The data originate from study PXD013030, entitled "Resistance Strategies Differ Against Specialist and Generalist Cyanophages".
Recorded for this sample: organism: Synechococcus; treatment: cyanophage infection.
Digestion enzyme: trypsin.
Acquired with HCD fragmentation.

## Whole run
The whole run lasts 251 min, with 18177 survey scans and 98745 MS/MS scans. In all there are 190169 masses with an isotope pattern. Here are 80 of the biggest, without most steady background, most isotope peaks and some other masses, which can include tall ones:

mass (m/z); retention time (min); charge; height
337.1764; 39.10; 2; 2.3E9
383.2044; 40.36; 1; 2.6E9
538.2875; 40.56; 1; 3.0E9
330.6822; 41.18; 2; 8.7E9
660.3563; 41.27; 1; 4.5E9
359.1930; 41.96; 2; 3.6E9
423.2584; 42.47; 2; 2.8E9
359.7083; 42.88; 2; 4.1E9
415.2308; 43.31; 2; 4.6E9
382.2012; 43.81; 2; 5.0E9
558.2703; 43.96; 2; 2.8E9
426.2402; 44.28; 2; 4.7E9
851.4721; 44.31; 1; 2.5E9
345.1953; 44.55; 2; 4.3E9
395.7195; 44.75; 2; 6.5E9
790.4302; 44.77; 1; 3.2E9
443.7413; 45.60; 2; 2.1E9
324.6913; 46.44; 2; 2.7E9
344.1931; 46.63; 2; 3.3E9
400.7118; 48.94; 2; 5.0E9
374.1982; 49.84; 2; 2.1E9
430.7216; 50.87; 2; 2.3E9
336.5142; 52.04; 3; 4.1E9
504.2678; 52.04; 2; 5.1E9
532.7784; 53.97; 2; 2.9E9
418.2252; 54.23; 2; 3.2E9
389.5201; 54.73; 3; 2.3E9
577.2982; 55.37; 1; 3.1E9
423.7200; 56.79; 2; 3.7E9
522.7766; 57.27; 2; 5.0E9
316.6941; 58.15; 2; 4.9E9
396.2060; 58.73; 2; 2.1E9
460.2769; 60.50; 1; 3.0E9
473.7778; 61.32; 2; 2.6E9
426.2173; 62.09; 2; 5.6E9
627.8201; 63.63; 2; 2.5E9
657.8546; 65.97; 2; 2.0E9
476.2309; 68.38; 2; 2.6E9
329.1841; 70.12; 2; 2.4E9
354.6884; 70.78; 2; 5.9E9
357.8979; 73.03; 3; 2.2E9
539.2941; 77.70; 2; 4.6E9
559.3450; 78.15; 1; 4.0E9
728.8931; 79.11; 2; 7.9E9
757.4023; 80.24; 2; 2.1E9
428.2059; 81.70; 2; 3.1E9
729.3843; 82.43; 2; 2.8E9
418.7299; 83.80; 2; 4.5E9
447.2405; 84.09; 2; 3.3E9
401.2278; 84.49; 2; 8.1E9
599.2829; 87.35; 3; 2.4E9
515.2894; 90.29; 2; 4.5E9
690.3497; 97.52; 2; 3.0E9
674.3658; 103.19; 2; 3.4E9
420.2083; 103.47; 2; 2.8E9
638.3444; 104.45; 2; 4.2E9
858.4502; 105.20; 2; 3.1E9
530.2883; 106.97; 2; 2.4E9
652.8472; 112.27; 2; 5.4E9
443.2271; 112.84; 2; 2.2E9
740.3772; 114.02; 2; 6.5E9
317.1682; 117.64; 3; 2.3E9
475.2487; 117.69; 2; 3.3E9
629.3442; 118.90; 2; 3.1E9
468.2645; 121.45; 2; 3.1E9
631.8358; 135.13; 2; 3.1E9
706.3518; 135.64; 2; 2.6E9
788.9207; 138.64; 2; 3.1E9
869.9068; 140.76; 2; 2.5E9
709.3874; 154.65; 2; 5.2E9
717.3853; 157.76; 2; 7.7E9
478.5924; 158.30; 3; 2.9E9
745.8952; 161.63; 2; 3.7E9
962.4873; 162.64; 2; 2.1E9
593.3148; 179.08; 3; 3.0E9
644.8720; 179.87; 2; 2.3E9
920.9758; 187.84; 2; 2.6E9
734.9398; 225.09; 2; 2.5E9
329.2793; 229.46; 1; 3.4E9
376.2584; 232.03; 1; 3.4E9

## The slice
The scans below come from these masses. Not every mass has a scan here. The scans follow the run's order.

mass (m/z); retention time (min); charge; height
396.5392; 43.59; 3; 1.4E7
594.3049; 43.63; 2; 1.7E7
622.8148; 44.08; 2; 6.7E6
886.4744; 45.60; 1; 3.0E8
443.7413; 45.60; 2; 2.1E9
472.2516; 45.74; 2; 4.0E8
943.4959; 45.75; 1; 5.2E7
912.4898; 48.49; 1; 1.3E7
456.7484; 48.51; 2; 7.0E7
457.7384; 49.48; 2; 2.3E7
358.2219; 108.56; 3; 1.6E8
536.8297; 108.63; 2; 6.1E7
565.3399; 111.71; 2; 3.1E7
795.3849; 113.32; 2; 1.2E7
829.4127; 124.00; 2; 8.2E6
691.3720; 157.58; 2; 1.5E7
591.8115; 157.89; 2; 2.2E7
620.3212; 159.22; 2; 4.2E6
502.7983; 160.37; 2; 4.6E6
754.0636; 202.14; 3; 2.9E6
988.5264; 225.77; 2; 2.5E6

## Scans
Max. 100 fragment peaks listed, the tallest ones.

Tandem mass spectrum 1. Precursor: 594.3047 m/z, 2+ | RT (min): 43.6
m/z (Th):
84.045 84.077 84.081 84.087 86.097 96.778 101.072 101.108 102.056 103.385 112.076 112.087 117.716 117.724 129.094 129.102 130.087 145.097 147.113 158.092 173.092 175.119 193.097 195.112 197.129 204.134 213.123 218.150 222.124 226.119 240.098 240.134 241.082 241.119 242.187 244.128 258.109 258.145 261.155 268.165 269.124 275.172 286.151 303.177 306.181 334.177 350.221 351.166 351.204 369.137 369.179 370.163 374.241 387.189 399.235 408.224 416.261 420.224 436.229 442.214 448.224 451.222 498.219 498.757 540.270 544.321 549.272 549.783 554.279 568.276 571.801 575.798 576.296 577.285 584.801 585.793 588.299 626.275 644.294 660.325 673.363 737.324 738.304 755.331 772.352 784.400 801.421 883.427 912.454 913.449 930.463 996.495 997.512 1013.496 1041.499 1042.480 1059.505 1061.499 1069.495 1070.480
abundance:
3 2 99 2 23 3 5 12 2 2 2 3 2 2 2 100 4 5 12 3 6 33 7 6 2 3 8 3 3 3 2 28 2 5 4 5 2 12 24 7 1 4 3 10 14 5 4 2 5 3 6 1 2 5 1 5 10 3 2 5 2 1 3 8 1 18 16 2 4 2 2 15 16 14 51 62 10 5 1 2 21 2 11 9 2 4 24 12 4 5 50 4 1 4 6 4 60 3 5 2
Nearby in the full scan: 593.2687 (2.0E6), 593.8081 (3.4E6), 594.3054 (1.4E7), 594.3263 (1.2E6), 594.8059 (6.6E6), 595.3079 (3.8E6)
Interpreted peaks: 175.12 [y1], 303.18 [y2], 416.26 [y3], 544.32 [y4], 673.36 [y5], 801.42 [y6], 930.46 [y7], 1059.51 [y8], 258.15 [b2], 387.19 [b3], 644.29 [b5], 772.35 [b6], 1013.50 [b8], 158.09 [y1-NH3], 286.15 [y2-NH3], 399.24 [y3-NH3], 784.40 [y6-NH3], 912.45 [y7-H2O], 913.45 [y7-NH3], 1041.50 [y8-H2O], 1042.48 [y8-NH3], 240.13 [b2-H2O], 241.12 [b2-NH3], 369.18 [b3-H2O], 370.16 [b3-NH3], 498.22 [b4-NH3], 626.28 [b5-H2O], 101.11 [a1], 585.79 [precursor-NH3(2+)], 240.10 [internal EQ-H2O], 258.11 [internal EQ], 84.05 [imm(E-H2O)], 84.08 [imm(K-NH3)], 86.10 [imm(L/I)], 101.07 [imm(Q)], 102.06 [imm(E)], 112.09 [imm(R-NH3)]
Hits:
1. KEEQEQLQR - near certain

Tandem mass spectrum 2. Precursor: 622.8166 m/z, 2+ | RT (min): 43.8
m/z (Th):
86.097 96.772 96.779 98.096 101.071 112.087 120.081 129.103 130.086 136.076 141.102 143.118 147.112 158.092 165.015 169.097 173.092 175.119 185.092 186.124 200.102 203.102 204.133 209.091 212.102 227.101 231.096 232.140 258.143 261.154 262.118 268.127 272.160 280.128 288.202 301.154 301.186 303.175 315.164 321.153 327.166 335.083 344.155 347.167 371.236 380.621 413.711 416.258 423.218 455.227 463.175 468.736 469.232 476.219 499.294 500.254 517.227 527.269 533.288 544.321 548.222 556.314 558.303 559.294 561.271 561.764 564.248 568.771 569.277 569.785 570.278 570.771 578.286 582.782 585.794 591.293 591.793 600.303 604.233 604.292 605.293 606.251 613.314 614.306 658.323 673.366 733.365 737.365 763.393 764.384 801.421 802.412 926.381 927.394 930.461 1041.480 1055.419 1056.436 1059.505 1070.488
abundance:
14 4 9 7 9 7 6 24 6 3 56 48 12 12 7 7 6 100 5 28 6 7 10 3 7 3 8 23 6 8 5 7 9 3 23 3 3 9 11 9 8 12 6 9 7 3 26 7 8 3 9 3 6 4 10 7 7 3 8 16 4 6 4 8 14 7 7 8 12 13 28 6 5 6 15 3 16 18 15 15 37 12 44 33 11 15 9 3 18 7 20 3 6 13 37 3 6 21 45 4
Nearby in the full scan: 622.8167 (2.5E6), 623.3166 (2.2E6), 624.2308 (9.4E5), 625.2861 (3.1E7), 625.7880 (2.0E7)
Against scan 1, this peptide measures about 57.02 Da heavier. The peaks in common include scan 1's y1, y2, y3, y4, y5, y6, y7 and y8. Moved by the same mass: scan 1's b2 to 315.16.
Interpreted peaks: 175.12 [y1], 303.18 [y2], 416.26 [y3], 544.32 [y4], 673.37 [y5], 801.42 [y6], 930.46 [y7], 1059.51 [y8], 315.16 [b2], 158.09 [y1-NH3], 1041.48 [y8-H2O], 614.31 [precursor-NH3(2+)], 86.10 [imm(L/I)], 101.07 [imm(Q)], 112.09 [imm(R-NH3)]
Hits:
1. K(+57.02)EEQEQLQR - toss-up
2. (+57.02)-KEEQEQLQR - long shot

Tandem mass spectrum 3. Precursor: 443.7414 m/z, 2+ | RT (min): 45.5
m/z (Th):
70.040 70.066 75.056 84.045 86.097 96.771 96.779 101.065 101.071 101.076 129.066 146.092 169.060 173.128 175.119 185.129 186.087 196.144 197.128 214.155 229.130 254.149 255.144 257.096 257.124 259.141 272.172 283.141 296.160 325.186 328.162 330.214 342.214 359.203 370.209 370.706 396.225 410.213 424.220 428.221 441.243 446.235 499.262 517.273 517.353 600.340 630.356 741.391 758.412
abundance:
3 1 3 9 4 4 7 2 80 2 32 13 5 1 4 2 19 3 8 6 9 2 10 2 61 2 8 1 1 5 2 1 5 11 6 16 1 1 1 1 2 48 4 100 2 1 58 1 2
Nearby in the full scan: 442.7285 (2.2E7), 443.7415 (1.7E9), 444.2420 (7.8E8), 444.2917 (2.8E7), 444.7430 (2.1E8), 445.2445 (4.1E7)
Interpreted peaks: 175.12 [y1], 272.17 [y2], 359.20 [y3], 446.24 [y4], 517.27 [y5], 259.14 [y5(2+)], 630.36 [y6], 758.41 [y7], 129.07 [b2], 257.12 [b3], 370.21 [b4], 441.24 [b5], 255.14 [y2-NH3], 428.22 [y4-H2O], 499.26 [y5-H2O], 741.39 [y7-NH3], 370.71 [y7-H2O(2+)], 424.22 [b5-NH3], 101.07 [a2], 229.13 [a3], 342.21 [a4], 185.13 [internal IA], 186.09 [internal GQ], 70.07 [imm(P)], 84.05 [imm(Q-NH3)], 86.10 [imm(L/I)]
Hits:
1. AGQIASSPR - near certain

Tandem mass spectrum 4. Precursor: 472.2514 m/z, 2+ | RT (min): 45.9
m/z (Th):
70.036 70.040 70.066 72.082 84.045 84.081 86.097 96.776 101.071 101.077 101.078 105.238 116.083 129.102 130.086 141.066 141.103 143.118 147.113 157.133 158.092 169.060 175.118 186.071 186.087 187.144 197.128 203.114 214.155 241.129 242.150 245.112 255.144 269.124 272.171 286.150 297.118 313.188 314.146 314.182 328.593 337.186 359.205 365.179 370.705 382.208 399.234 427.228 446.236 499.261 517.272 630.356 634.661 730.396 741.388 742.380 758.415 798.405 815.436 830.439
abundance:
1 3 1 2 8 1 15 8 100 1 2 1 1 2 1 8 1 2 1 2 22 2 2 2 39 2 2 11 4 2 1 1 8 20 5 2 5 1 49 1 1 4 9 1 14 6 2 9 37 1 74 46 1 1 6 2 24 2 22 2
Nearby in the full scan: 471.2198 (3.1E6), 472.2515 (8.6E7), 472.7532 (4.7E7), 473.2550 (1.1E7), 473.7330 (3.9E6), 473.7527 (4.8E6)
Relative to scan 3, the neutral mass is about 57.02 Da heavier. Recurring here: that scan's y1, y2, y3, y4, y5, y6 and y7. Shifted by that mass: that scan's b2 to 186.09, b3 to 314.15, b4 to 427.23.
Interpreted peaks: 175.12 [y1], 272.17 [y2], 359.21 [y3], 446.24 [y4], 517.27 [y5], 630.36 [y6], 758.42 [y7], 815.44 [y8], 186.09 [b2], 314.15 [b3], 427.23 [b4], 255.14 [y2-NH3], 499.26 [y5-H2O], 741.39 [y7-NH3], 370.71 [y7-H2O(2+)], 798.41 [y8-NH3], 297.12 [b3-NH3], 101.07 [a1], 158.09 [a2], 286.15 [a3], 399.23 [a4], 214.16 [internal QI-CO], 242.15 [internal QI], 313.19 [internal QIA], 70.07 [imm(P)], 84.05 [imm(Q-NH3)], 86.10 [imm(L/I)]
Hits:
1. (+57.02)-AGQIASSPR - very likely

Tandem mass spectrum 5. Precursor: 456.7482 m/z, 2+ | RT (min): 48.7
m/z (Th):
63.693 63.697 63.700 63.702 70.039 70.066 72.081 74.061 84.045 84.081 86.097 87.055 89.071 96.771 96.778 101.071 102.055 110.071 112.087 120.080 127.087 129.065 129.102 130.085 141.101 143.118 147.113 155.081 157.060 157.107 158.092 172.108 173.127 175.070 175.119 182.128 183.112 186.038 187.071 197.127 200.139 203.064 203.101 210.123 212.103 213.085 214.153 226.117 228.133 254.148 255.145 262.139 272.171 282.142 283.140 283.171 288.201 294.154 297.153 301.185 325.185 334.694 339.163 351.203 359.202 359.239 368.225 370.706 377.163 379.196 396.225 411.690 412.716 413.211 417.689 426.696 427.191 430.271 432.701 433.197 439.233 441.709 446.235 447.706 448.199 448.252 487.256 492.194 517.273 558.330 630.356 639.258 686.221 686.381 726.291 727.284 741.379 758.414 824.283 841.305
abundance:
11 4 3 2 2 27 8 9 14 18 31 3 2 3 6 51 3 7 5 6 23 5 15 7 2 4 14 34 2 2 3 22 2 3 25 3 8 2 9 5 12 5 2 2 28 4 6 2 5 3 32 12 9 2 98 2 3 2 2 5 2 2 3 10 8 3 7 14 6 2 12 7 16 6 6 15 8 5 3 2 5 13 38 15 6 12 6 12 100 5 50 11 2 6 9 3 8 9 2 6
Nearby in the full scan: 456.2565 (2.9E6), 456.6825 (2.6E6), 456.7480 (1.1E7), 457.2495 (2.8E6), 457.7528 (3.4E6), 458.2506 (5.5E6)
Compared with scan 3, this peptide measures about 26.01 Da heavier. Recurring here: scan 3's y1, y2, y3, y4, y5, y6 and y7. Shifted by that mass: scan 3's b2 to 155.08, b3 to 283.14, b4 to 396.23.
Interpreted peaks: 175.12 [y1], 272.17 [y2], 359.20 [y3], 446.24 [y4], 517.27 [y5], 630.36 [y6], 758.41 [y7], 155.08 [b2], 283.14 [b3], 396.23 [b4], 157.11 [y1-H2O], 158.09 [y1-NH3], 370.71 [y7-H2O(2+)], 379.20 [b4-NH3], 127.09 [a2], 255.15 [a3], 157.06 [internal SS-H2O], 175.07 [internal SS], 70.07 [imm(P)], 84.05 [imm(Q-NH3)], 86.10 [imm(L/I)], 101.07 [imm(Q)], 112.09 [imm(R-NH3)]
Hits:
1. (+26.02)-AGQIASSPR - very likely

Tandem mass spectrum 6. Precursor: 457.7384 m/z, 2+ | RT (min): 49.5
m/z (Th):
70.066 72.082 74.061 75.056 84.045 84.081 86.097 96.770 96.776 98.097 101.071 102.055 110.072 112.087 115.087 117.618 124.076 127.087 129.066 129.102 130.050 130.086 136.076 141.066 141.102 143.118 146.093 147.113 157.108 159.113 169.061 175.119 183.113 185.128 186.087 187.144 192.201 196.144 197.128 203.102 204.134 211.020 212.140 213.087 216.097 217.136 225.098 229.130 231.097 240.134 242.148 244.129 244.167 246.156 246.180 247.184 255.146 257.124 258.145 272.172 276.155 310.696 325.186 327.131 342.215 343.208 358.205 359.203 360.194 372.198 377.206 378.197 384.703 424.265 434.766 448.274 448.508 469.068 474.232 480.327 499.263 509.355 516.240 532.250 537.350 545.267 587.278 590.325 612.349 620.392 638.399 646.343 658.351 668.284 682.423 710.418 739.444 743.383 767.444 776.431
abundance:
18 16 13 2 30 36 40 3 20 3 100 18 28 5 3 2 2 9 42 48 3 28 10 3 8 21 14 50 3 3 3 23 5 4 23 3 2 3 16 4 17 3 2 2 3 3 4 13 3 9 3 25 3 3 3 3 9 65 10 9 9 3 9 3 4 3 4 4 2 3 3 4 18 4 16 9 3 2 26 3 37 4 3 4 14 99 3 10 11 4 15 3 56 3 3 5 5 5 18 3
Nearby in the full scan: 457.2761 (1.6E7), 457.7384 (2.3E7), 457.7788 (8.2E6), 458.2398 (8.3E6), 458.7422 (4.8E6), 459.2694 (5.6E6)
Against scan 3, this peptide measures about 27.99 Da heavier. Shared peaks include scan 3's b2, b3, y1, y2 and y3. Moved by the same mass: that scan's y4 to 474.23, y5 to 545.27, y6 to 658.35.
Interpreted peaks: 175.12 [y1], 272.17 [y2], 359.20 [y3], 474.23 [y4], 545.27 [y5], 658.35 [y6], 129.07 [b2], 257.12 [b3], 157.11 [y1-H2O], 255.15 [y2-NH3], 384.70 [y7-H2O(2+)], 101.07 [a2], 229.13 [a3], 185.13 [internal IA], 186.09 [internal GQ], 242.15 [internal QI], 70.07 [imm(P)], 84.05 [imm(Q-NH3)], 86.10 [imm(L/I)], 112.09 [imm(R-NH3)]
Hits:
1. AGQIAS(+27.99)SPR - very likely

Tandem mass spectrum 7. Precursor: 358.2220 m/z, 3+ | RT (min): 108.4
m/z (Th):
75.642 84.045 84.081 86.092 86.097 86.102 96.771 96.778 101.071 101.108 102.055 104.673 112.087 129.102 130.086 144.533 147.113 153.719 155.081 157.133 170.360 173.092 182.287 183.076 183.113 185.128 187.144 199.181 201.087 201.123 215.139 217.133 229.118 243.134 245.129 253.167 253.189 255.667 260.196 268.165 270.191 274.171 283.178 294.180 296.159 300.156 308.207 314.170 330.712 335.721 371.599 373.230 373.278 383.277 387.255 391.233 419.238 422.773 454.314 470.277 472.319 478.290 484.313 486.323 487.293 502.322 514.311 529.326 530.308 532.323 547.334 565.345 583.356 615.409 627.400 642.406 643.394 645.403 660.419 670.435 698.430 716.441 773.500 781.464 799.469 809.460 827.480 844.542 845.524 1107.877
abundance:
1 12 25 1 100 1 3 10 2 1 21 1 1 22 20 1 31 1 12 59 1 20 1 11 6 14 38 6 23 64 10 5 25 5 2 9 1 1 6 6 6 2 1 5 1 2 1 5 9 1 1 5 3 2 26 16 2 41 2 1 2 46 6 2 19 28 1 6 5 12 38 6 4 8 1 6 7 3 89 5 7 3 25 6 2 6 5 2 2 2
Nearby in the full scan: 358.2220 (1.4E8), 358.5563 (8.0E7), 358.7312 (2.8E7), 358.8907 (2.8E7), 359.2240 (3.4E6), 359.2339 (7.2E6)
Interpreted peaks: 147.11 [y1], 294.18 [y2], 391.23 [y3], 547.33 [y4], 274.17 [y4(2+)], 660.42 [y5], 330.71 [y5(2+)], 773.50 [y6], 387.26 [y6(2+)], 844.54 [y7], 422.77 [y7(2+)], 487.29 [y8(2+)], 229.12 [b2], 300.16 [b3], 129.10 [y1-H2O], 130.09 [y1-NH3], 529.33 [y4-H2O], 530.31 [y4-NH3], 643.39 [y5-NH3], 478.29 [y8-H2O(2+)], 201.12 [a2], 157.13 [internal AI-CO], 173.09 [internal EA-CO], 183.08 [internal EA-H2O], 185.13 [internal AI], 201.09 [internal EA], 217.13 [internal PF-CO], 245.13 [internal PF], 270.19 [internal IR], 296.16 [internal EAI-H2O], 314.17 [internal EAI], 383.28 [internal IIR], 454.31 [internal AIIR], 514.31 [internal IRPF], 84.05 [imm(E-H2O)], 84.08 [imm(K-NH3)], 86.10 [imm(L/I)], 101.11 [imm(K)], 102.06 [imm(E)], 112.09 [imm(R-NH3)]
Hits:
1. VEAIIRPFK - near certain

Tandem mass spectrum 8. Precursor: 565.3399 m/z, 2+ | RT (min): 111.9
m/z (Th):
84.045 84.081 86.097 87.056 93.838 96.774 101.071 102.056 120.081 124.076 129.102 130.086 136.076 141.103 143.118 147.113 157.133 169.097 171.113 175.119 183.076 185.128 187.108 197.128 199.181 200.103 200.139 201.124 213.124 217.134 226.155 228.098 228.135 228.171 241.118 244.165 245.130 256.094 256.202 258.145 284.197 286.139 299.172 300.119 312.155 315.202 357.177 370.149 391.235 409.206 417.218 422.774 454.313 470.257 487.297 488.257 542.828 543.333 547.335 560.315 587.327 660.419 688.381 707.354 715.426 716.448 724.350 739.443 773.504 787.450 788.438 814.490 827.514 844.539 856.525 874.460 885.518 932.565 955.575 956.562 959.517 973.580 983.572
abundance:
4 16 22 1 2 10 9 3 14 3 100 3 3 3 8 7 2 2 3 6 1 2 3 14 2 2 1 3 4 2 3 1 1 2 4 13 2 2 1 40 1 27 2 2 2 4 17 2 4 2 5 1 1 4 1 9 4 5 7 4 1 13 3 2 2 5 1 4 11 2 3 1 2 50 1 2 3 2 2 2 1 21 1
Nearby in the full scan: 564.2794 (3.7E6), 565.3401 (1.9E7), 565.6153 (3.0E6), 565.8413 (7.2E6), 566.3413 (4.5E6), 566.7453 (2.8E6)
Relative to scan 7, this peptide measures about 57.02 Da heavier. Shared peaks include scan 7's y1, y3, y4, y5, y6, y7, y7(2+) and y8(2+). Moved by the same mass: that scan's b2 to 286.14, b3 to 357.18.
Interpreted peaks: 147.11 [y1], 391.24 [y3], 547.34 [y4], 660.42 [y5], 773.50 [y6], 844.54 [y7], 422.77 [y7(2+)], 973.58 [y8], 487.30 [y8(2+)], 286.14 [b2], 357.18 [b3], 470.26 [b4], 739.44 [b6], 983.57 [b8], 130.09 [y1-NH3], 827.51 [y7-NH3], 955.58 [y8-H2O], 956.56 [y8-NH3], 129.10 [a1], 258.15 [a2], 157.13 [internal AI-CO], 185.13 [internal AI], 217.13 [internal PF-CO], 245.13 [internal PF], 454.31 [internal AIIR], 84.05 [imm(E-H2O)], 84.08 [imm(K-NH3)], 86.10 [imm(L/I)], 102.06 [imm(E)], 120.08 [imm(F)]
Hits:
1. (+57.02)-VEAIIRPFK - likely

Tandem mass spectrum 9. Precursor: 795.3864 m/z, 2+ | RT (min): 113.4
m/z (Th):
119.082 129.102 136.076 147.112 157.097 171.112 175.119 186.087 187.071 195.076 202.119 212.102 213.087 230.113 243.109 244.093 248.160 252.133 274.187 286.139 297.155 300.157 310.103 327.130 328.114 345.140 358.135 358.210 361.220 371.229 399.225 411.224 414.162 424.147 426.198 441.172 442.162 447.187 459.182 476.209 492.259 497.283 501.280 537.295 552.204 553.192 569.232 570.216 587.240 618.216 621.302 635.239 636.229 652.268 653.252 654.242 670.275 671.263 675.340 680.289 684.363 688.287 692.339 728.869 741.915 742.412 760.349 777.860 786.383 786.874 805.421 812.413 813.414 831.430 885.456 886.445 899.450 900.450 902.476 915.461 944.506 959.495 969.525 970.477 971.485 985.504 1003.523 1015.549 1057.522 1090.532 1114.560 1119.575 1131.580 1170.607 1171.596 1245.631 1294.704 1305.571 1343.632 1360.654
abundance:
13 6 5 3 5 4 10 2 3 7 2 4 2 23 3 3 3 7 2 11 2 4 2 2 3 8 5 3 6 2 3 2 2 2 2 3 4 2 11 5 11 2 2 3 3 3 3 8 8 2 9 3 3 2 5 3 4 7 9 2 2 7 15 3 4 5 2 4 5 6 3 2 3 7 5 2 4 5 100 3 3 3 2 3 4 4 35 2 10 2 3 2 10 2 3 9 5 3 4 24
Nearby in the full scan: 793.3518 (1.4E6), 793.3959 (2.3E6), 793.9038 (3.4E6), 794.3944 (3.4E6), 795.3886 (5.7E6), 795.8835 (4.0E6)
Interpreted peaks: 175.12 [y1], 274.19 [y2], 361.22 [y3], 492.26 [y4], 621.30 [y5], 692.34 [y6], 805.42 [y7], 902.48 [y8], 1003.52 [y9], 1131.58 [y10], 1245.63 [y11], 1360.65 [y12], 230.11 [b2], 345.14 [b3], 459.18 [b4], 587.24 [b5], 688.29 [b6], 885.46 [y8-NH3], 985.50 [y9-H2O], 1114.56 [y10-NH3], 1343.63 [y12-NH3], 212.10 [b2-H2O], 213.09 [b2-NH3], 327.13 [b3-H2O], 328.11 [b3-NH3], 441.17 [b4-H2O], 569.23 [b5-H2O], 570.22 [b5-NH3], 670.28 [b6-H2O], 671.26 [b6-NH3], 202.12 [a2], 786.38 [precursor-H2O(2+)], 786.87 [precursor-NH3(2+)], 243.11 [internal NQ], 244.09 [internal QD], 358.14 [internal QDN], 411.22 [internal PIAE], 447.19 [internal EMSV]
Hits:
1. TQDNQTPIAEMSVR - near certain

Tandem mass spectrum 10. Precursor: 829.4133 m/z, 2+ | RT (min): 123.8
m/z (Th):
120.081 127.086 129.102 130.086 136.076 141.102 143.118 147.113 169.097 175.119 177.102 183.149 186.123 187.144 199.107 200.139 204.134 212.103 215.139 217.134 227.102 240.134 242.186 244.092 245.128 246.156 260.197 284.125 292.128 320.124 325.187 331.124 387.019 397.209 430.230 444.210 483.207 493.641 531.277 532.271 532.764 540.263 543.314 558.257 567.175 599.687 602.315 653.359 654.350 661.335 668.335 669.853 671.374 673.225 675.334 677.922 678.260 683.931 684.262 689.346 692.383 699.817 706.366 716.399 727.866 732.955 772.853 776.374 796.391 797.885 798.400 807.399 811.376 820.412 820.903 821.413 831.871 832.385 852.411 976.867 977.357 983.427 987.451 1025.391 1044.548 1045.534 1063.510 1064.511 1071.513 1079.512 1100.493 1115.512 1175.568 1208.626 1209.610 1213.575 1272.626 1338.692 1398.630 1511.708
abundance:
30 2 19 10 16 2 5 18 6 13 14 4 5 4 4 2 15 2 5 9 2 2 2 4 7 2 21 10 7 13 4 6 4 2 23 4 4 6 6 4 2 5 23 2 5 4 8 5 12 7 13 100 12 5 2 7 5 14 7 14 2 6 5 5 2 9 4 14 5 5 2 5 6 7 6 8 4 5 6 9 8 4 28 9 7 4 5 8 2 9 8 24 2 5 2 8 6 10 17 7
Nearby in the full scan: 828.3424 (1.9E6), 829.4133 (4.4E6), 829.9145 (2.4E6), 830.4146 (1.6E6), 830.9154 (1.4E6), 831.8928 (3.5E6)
Interpreted peaks: 147.11 [y1], 260.20 [y2], 543.31 [y5], 671.37 [y6], 1338.69 [y12], 669.85 [y12(2+)], 320.12 [b2], 987.45 [b8], 1115.51 [b9], 558.26 [b9(2+)], 1398.63 [b12], 699.82 [b12(2+)], 1511.71 [b13], 129.10 [y1-H2O], 130.09 [y1-NH3], 242.19 [y2-H2O], 653.36 [y6-H2O], 654.35 [y6-NH3], 661.34 [y12-NH3(2+)], 177.10 [a1], 292.13 [a2], 820.41 [precursor-H2O(2+)], 820.90 [precursor-NH3(2+)], 244.09 [internal DQ], 284.13 [internal PGE], 397.21 [internal PGEL], 668.34 [internal PLREGD], 120.08 [imm(F)]
Hits:
1. (+57.02)-FDPLREGDQPGELK - long shot
2. FD(+57.02)PLREGDQPGELK - long shot

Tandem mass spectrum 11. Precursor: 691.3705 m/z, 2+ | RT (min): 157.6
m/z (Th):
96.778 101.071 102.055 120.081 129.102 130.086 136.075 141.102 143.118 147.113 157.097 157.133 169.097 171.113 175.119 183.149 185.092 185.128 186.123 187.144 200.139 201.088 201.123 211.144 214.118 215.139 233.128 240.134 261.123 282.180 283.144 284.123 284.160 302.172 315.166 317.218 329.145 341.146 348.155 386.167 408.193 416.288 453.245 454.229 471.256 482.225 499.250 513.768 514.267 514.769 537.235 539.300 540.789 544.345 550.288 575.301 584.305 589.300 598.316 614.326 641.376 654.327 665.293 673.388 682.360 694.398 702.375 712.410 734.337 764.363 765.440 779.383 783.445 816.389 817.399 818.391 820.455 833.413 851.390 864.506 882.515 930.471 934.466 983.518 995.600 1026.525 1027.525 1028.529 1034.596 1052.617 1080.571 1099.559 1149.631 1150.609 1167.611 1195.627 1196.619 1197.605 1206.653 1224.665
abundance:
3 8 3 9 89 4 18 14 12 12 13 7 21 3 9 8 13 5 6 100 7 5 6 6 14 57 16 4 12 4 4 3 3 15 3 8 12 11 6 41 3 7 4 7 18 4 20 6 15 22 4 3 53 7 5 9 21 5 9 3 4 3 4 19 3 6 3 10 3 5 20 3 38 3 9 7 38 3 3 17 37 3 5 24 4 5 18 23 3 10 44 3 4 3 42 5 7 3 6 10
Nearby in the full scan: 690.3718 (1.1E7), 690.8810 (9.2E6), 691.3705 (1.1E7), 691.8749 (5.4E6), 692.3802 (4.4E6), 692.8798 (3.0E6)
Interpreted peaks: 147.11 [y1], 317.22 [y3], 416.29 [y4], 544.35 [y5], 673.39 [y6], 820.46 [y7], 983.52 [y8], 1080.57 [y9], 540.79 [y9(2+)], 1167.61 [y10], 584.31 [y10(2+)], 215.14 [b2], 302.17 [b3], 129.10 [y1-H2O], 130.09 [y1-NH3], 575.30 [y10-H2O(2+)], 284.16 [b3-H2O], 187.14 [a2], 682.36 [precursor-H2O(2+)], 348.16 [internal SPY], 408.19 [internal PYF], 537.24 [internal PYFE], 665.29 [internal PYFEQ], 764.36 [internal PYFEQV], 101.07 [imm(Q)], 102.06 [imm(E)], 120.08 [imm(F)], 136.08 [imm(Y)]
Hits:
1. TLSPYFEQVGLK - near certain

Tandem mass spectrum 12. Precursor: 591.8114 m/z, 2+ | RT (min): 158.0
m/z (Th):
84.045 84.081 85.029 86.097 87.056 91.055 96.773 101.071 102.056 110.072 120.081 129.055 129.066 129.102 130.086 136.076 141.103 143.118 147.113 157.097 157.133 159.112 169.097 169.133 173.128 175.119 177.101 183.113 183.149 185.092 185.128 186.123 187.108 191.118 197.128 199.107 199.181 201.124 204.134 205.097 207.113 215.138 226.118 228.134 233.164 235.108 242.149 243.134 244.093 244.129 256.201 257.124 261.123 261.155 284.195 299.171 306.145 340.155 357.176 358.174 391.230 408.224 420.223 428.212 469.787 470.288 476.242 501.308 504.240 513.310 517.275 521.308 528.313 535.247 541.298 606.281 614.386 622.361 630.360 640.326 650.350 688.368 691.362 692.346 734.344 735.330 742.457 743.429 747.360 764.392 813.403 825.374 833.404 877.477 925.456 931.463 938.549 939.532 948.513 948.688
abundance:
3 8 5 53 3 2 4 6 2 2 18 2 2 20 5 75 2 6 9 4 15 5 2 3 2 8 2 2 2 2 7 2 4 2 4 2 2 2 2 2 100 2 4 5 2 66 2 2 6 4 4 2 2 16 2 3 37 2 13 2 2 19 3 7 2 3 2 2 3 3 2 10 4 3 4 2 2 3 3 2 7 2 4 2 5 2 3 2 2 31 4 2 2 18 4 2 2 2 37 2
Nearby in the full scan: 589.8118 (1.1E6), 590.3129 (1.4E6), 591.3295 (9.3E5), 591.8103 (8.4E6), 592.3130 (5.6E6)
Interpreted peaks: 147.11 [y1], 261.16 [y2], 408.22 [y3], 521.31 [y4], 650.35 [y5], 764.39 [y6], 877.48 [y7], 948.51 [y8], 235.11 [b2], 306.15 [b3], 129.10 [y1-H2O], 130.09 [y1-NH3], 244.13 [y2-NH3], 747.36 [y6-NH3], 207.11 [a2], 157.13 [internal AI-CO], 185.13 [internal AI], 215.14 [internal EL-CO], 228.13 [internal IN], 243.13 [internal EL], 244.09 [internal NE], 299.17 [internal AIN], 357.18 [internal INE], 428.21 [internal AINE], 84.05 [imm(E-H2O)], 84.08 [imm(K-NH3)], 86.10 [imm(L/I)], 87.06 [imm(N)], 102.06 [imm(E)], 120.08 [imm(F)], 136.08 [imm(Y)]
Hits:
1. AYAINELFNK - near certain

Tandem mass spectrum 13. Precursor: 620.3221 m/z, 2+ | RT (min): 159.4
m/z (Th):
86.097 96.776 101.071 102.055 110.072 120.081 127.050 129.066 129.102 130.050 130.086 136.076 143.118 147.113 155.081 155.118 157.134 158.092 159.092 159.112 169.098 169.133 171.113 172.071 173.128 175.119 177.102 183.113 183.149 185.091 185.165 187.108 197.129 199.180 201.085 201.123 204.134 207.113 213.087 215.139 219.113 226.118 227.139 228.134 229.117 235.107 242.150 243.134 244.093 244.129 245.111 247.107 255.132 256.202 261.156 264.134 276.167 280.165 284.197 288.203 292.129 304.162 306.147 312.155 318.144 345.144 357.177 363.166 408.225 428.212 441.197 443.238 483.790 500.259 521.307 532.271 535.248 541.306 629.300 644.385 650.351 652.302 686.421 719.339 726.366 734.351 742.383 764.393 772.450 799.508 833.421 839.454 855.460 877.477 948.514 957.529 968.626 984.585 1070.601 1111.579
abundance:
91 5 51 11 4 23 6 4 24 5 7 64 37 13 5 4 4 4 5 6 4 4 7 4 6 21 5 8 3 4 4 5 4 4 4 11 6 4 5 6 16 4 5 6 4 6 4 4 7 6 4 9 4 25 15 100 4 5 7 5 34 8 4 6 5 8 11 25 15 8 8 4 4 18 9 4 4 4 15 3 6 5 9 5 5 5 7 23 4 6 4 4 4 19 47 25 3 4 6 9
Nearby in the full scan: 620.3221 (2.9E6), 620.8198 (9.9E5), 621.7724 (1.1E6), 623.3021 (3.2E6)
Compared with scan 12, the neutral mass is about 57.02 Da heavier. The peaks in common include that scan's y1, y2, y3, y4, y5, y6, y7 and y8. Shifted by that mass: scan 12's b2 to 292.13, b3 to 363.17.
Interpreted peaks: 147.11 [y1], 261.16 [y2], 408.23 [y3], 521.31 [y4], 650.35 [y5], 764.39 [y6], 877.48 [y7], 948.51 [y8], 1111.58 [y9], 129.07 [b1], 292.13 [b2], 363.17 [b3], 719.34 [b6], 129.10 [y1-H2O], 130.09 [y1-NH3], 244.13 [y2-NH3], 101.07 [a1], 264.13 [a2], 207.11 [internal YA-CO], 215.14 [internal EL-CO], 228.13 [internal IN], 235.11 [internal YA], 243.13 [internal EL], 244.09 [internal NE], 357.18 [internal INE], 428.21 [internal AINE], 86.10 [imm(L/I)], 102.06 [imm(E)], 120.08 [imm(F)], 136.08 [imm(Y)]
Hits:
1. (+57.02)-AYAINELFNK - very likely

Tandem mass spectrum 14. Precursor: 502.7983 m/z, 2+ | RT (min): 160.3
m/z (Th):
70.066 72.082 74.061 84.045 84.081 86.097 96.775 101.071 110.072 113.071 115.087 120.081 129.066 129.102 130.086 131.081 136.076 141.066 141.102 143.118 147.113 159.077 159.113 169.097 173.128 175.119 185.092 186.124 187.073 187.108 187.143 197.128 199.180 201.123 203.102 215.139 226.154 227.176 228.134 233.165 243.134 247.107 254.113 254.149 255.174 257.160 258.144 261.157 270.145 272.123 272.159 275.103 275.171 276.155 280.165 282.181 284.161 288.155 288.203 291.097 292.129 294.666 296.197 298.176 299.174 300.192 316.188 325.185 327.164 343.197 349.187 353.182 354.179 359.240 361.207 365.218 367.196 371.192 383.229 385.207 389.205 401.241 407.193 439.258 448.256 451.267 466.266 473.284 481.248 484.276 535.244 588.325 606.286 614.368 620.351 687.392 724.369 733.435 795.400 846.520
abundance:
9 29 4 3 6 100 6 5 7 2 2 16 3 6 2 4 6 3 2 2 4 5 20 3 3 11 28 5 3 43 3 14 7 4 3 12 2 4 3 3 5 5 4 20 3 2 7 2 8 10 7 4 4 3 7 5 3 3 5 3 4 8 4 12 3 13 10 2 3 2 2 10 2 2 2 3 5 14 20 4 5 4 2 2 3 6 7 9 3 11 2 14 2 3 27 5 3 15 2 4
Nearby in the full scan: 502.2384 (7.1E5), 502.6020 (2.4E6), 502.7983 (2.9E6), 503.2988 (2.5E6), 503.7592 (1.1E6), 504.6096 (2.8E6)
Interpreted peaks: 175.12 [y1], 288.20 [y2], 359.24 [y3], 473.28 [y4], 620.35 [y5], 733.44 [y6], 846.52 [y7], 159.08 [b2], 272.16 [b3], 141.07 [b2-H2O], 254.15 [b3-H2O], 131.08 [a2], 74.06 [imm(T)], 86.10 [imm(L/I)], 120.08 [imm(F)]
Hits:
1. GTLLFNALR - near certain

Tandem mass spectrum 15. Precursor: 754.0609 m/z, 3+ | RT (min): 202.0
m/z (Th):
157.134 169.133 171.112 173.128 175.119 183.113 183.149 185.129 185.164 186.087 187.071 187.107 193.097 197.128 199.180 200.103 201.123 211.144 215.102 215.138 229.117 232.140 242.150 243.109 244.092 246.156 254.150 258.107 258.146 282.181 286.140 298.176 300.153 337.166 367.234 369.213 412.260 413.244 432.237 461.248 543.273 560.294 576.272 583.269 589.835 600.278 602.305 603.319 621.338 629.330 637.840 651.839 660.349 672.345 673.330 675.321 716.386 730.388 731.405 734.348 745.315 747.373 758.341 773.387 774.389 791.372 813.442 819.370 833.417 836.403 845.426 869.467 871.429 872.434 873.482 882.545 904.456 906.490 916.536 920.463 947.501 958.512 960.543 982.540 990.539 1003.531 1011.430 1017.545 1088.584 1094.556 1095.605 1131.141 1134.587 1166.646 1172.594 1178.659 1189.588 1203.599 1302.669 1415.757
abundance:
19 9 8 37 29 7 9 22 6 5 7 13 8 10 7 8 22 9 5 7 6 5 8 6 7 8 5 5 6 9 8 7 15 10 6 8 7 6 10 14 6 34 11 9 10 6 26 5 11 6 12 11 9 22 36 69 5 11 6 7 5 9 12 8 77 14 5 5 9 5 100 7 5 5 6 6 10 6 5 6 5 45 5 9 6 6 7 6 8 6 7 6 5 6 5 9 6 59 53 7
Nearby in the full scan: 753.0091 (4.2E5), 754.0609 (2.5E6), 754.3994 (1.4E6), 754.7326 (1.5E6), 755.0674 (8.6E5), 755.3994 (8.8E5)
Interpreted peaks: 175.12 [y1], 246.16 [y2], 432.24 [y3], 560.29 [y4], 675.32 [y5], 774.39 [y6], 845.43 [y7], 958.51 [y8], 730.39 [y19(3+)], 187.07 [b2], 300.15 [b3], 413.24 [b4], 621.34 [b6], 1088.58 [b10], 1203.60 [b11], 602.31 [b11(2+)], 1302.67 [b12], 651.84 [b12(2+)], 1415.76 [b13], 543.27 [y4-NH3], 157.13 [internal IA-CO], 171.11 [internal AV], 185.13 [internal IA], 187.11 [internal DV-CO], 201.12 [internal DL-CO], 215.10 [internal DV], 229.12 [internal DL], 242.15 [internal QL], 244.09 [internal DQ], 286.14 [internal AVD], 583.27 [internal PQLED]
Hits:
1. ADLIAHPQLEDVLAVDQWAR - near certain

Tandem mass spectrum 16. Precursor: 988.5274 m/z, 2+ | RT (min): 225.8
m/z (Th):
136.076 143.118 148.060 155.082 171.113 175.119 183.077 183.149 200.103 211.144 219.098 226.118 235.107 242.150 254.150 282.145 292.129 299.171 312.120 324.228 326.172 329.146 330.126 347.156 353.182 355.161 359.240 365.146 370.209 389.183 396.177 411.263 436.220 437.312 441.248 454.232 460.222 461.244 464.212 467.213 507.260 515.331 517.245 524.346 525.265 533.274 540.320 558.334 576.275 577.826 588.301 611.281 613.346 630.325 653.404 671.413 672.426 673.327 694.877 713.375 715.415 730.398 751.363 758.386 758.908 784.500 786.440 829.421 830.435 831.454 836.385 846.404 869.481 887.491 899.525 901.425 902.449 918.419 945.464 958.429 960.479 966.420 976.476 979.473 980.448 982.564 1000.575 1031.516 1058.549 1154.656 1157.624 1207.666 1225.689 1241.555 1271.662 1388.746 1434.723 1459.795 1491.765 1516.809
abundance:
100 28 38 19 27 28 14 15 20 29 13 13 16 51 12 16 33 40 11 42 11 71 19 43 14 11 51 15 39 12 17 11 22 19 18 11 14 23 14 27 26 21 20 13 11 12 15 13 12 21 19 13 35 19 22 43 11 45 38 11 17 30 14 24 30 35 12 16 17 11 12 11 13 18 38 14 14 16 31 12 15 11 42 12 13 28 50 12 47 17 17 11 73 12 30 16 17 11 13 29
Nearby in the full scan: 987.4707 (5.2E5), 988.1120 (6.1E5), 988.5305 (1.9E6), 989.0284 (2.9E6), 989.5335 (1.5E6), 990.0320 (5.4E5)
Interpreted peaks: 148.06 [y1], 219.10 [y2], 347.16 [y3], 588.30 [y6], 751.36 [y7], 976.48 [y10], 211.14 [b2], 324.23 [b3], 437.31 [b4], 524.35 [b5], 671.41 [b6], 784.50 [b7], 899.53 [b8], 1000.58 [b9], 1154.66 [b11], 1225.69 [b12], 1388.75 [b13], 1459.80 [b14], 1516.81 [b15], 329.15 [y3-H2O], 330.13 [y3-NH3], 653.40 [b6-H2O], 982.56 [b9-H2O], 1207.67 [b12-H2O], 183.15 [a2], 226.12 [internal PGA], 242.15 [internal AGL], 292.13 [internal GAY], 299.17 [internal GLQ], 370.21 [internal AGLQ], 389.18 [internal PGAY], 411.26 [internal PILS], 460.22 [internal PGAYA], 517.25 [internal PGAYAG], 136.08 [imm(Y)]
Hits:
1. LPILSFIDTPGAYAGLQAE - near certain

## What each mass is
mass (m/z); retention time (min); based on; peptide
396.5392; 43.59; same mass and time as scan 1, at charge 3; KEEQEQLQR
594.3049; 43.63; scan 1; KEEQEQLQR
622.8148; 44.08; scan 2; K(+57.02)EEQEQLQR (site uncertain)
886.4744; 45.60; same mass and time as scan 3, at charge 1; AGQIASSPR
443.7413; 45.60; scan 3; AGQIASSPR
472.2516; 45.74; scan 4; (+57.02)-AGQIASSPR
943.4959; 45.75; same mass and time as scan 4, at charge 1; (+57.02)-AGQIASSPR
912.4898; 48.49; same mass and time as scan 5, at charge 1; (+26.02)-AGQIASSPR
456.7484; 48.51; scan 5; (+26.02)-AGQIASSPR
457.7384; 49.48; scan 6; AGQIAS(+27.99)SPR
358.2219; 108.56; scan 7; VEAIIRPFK
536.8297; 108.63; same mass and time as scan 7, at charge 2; VEAIIRPFK
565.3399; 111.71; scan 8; (+57.02)-VEAIIRPFK (uncertain)
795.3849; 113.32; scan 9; TQDNQTPIAEMSVR
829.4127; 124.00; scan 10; (+57.02)-FDPLREGDQPGELK (only a guess)
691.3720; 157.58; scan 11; TLSPYFEQVGLK
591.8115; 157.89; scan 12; AYAINELFNK
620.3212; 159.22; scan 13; (+57.02)-AYAINELFNK
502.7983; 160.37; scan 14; GTLLFNALR
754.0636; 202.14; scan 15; ADLIAHPQLEDVLAVDQWAR
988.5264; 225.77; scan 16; LPILSFIDTPGAYAGLQAE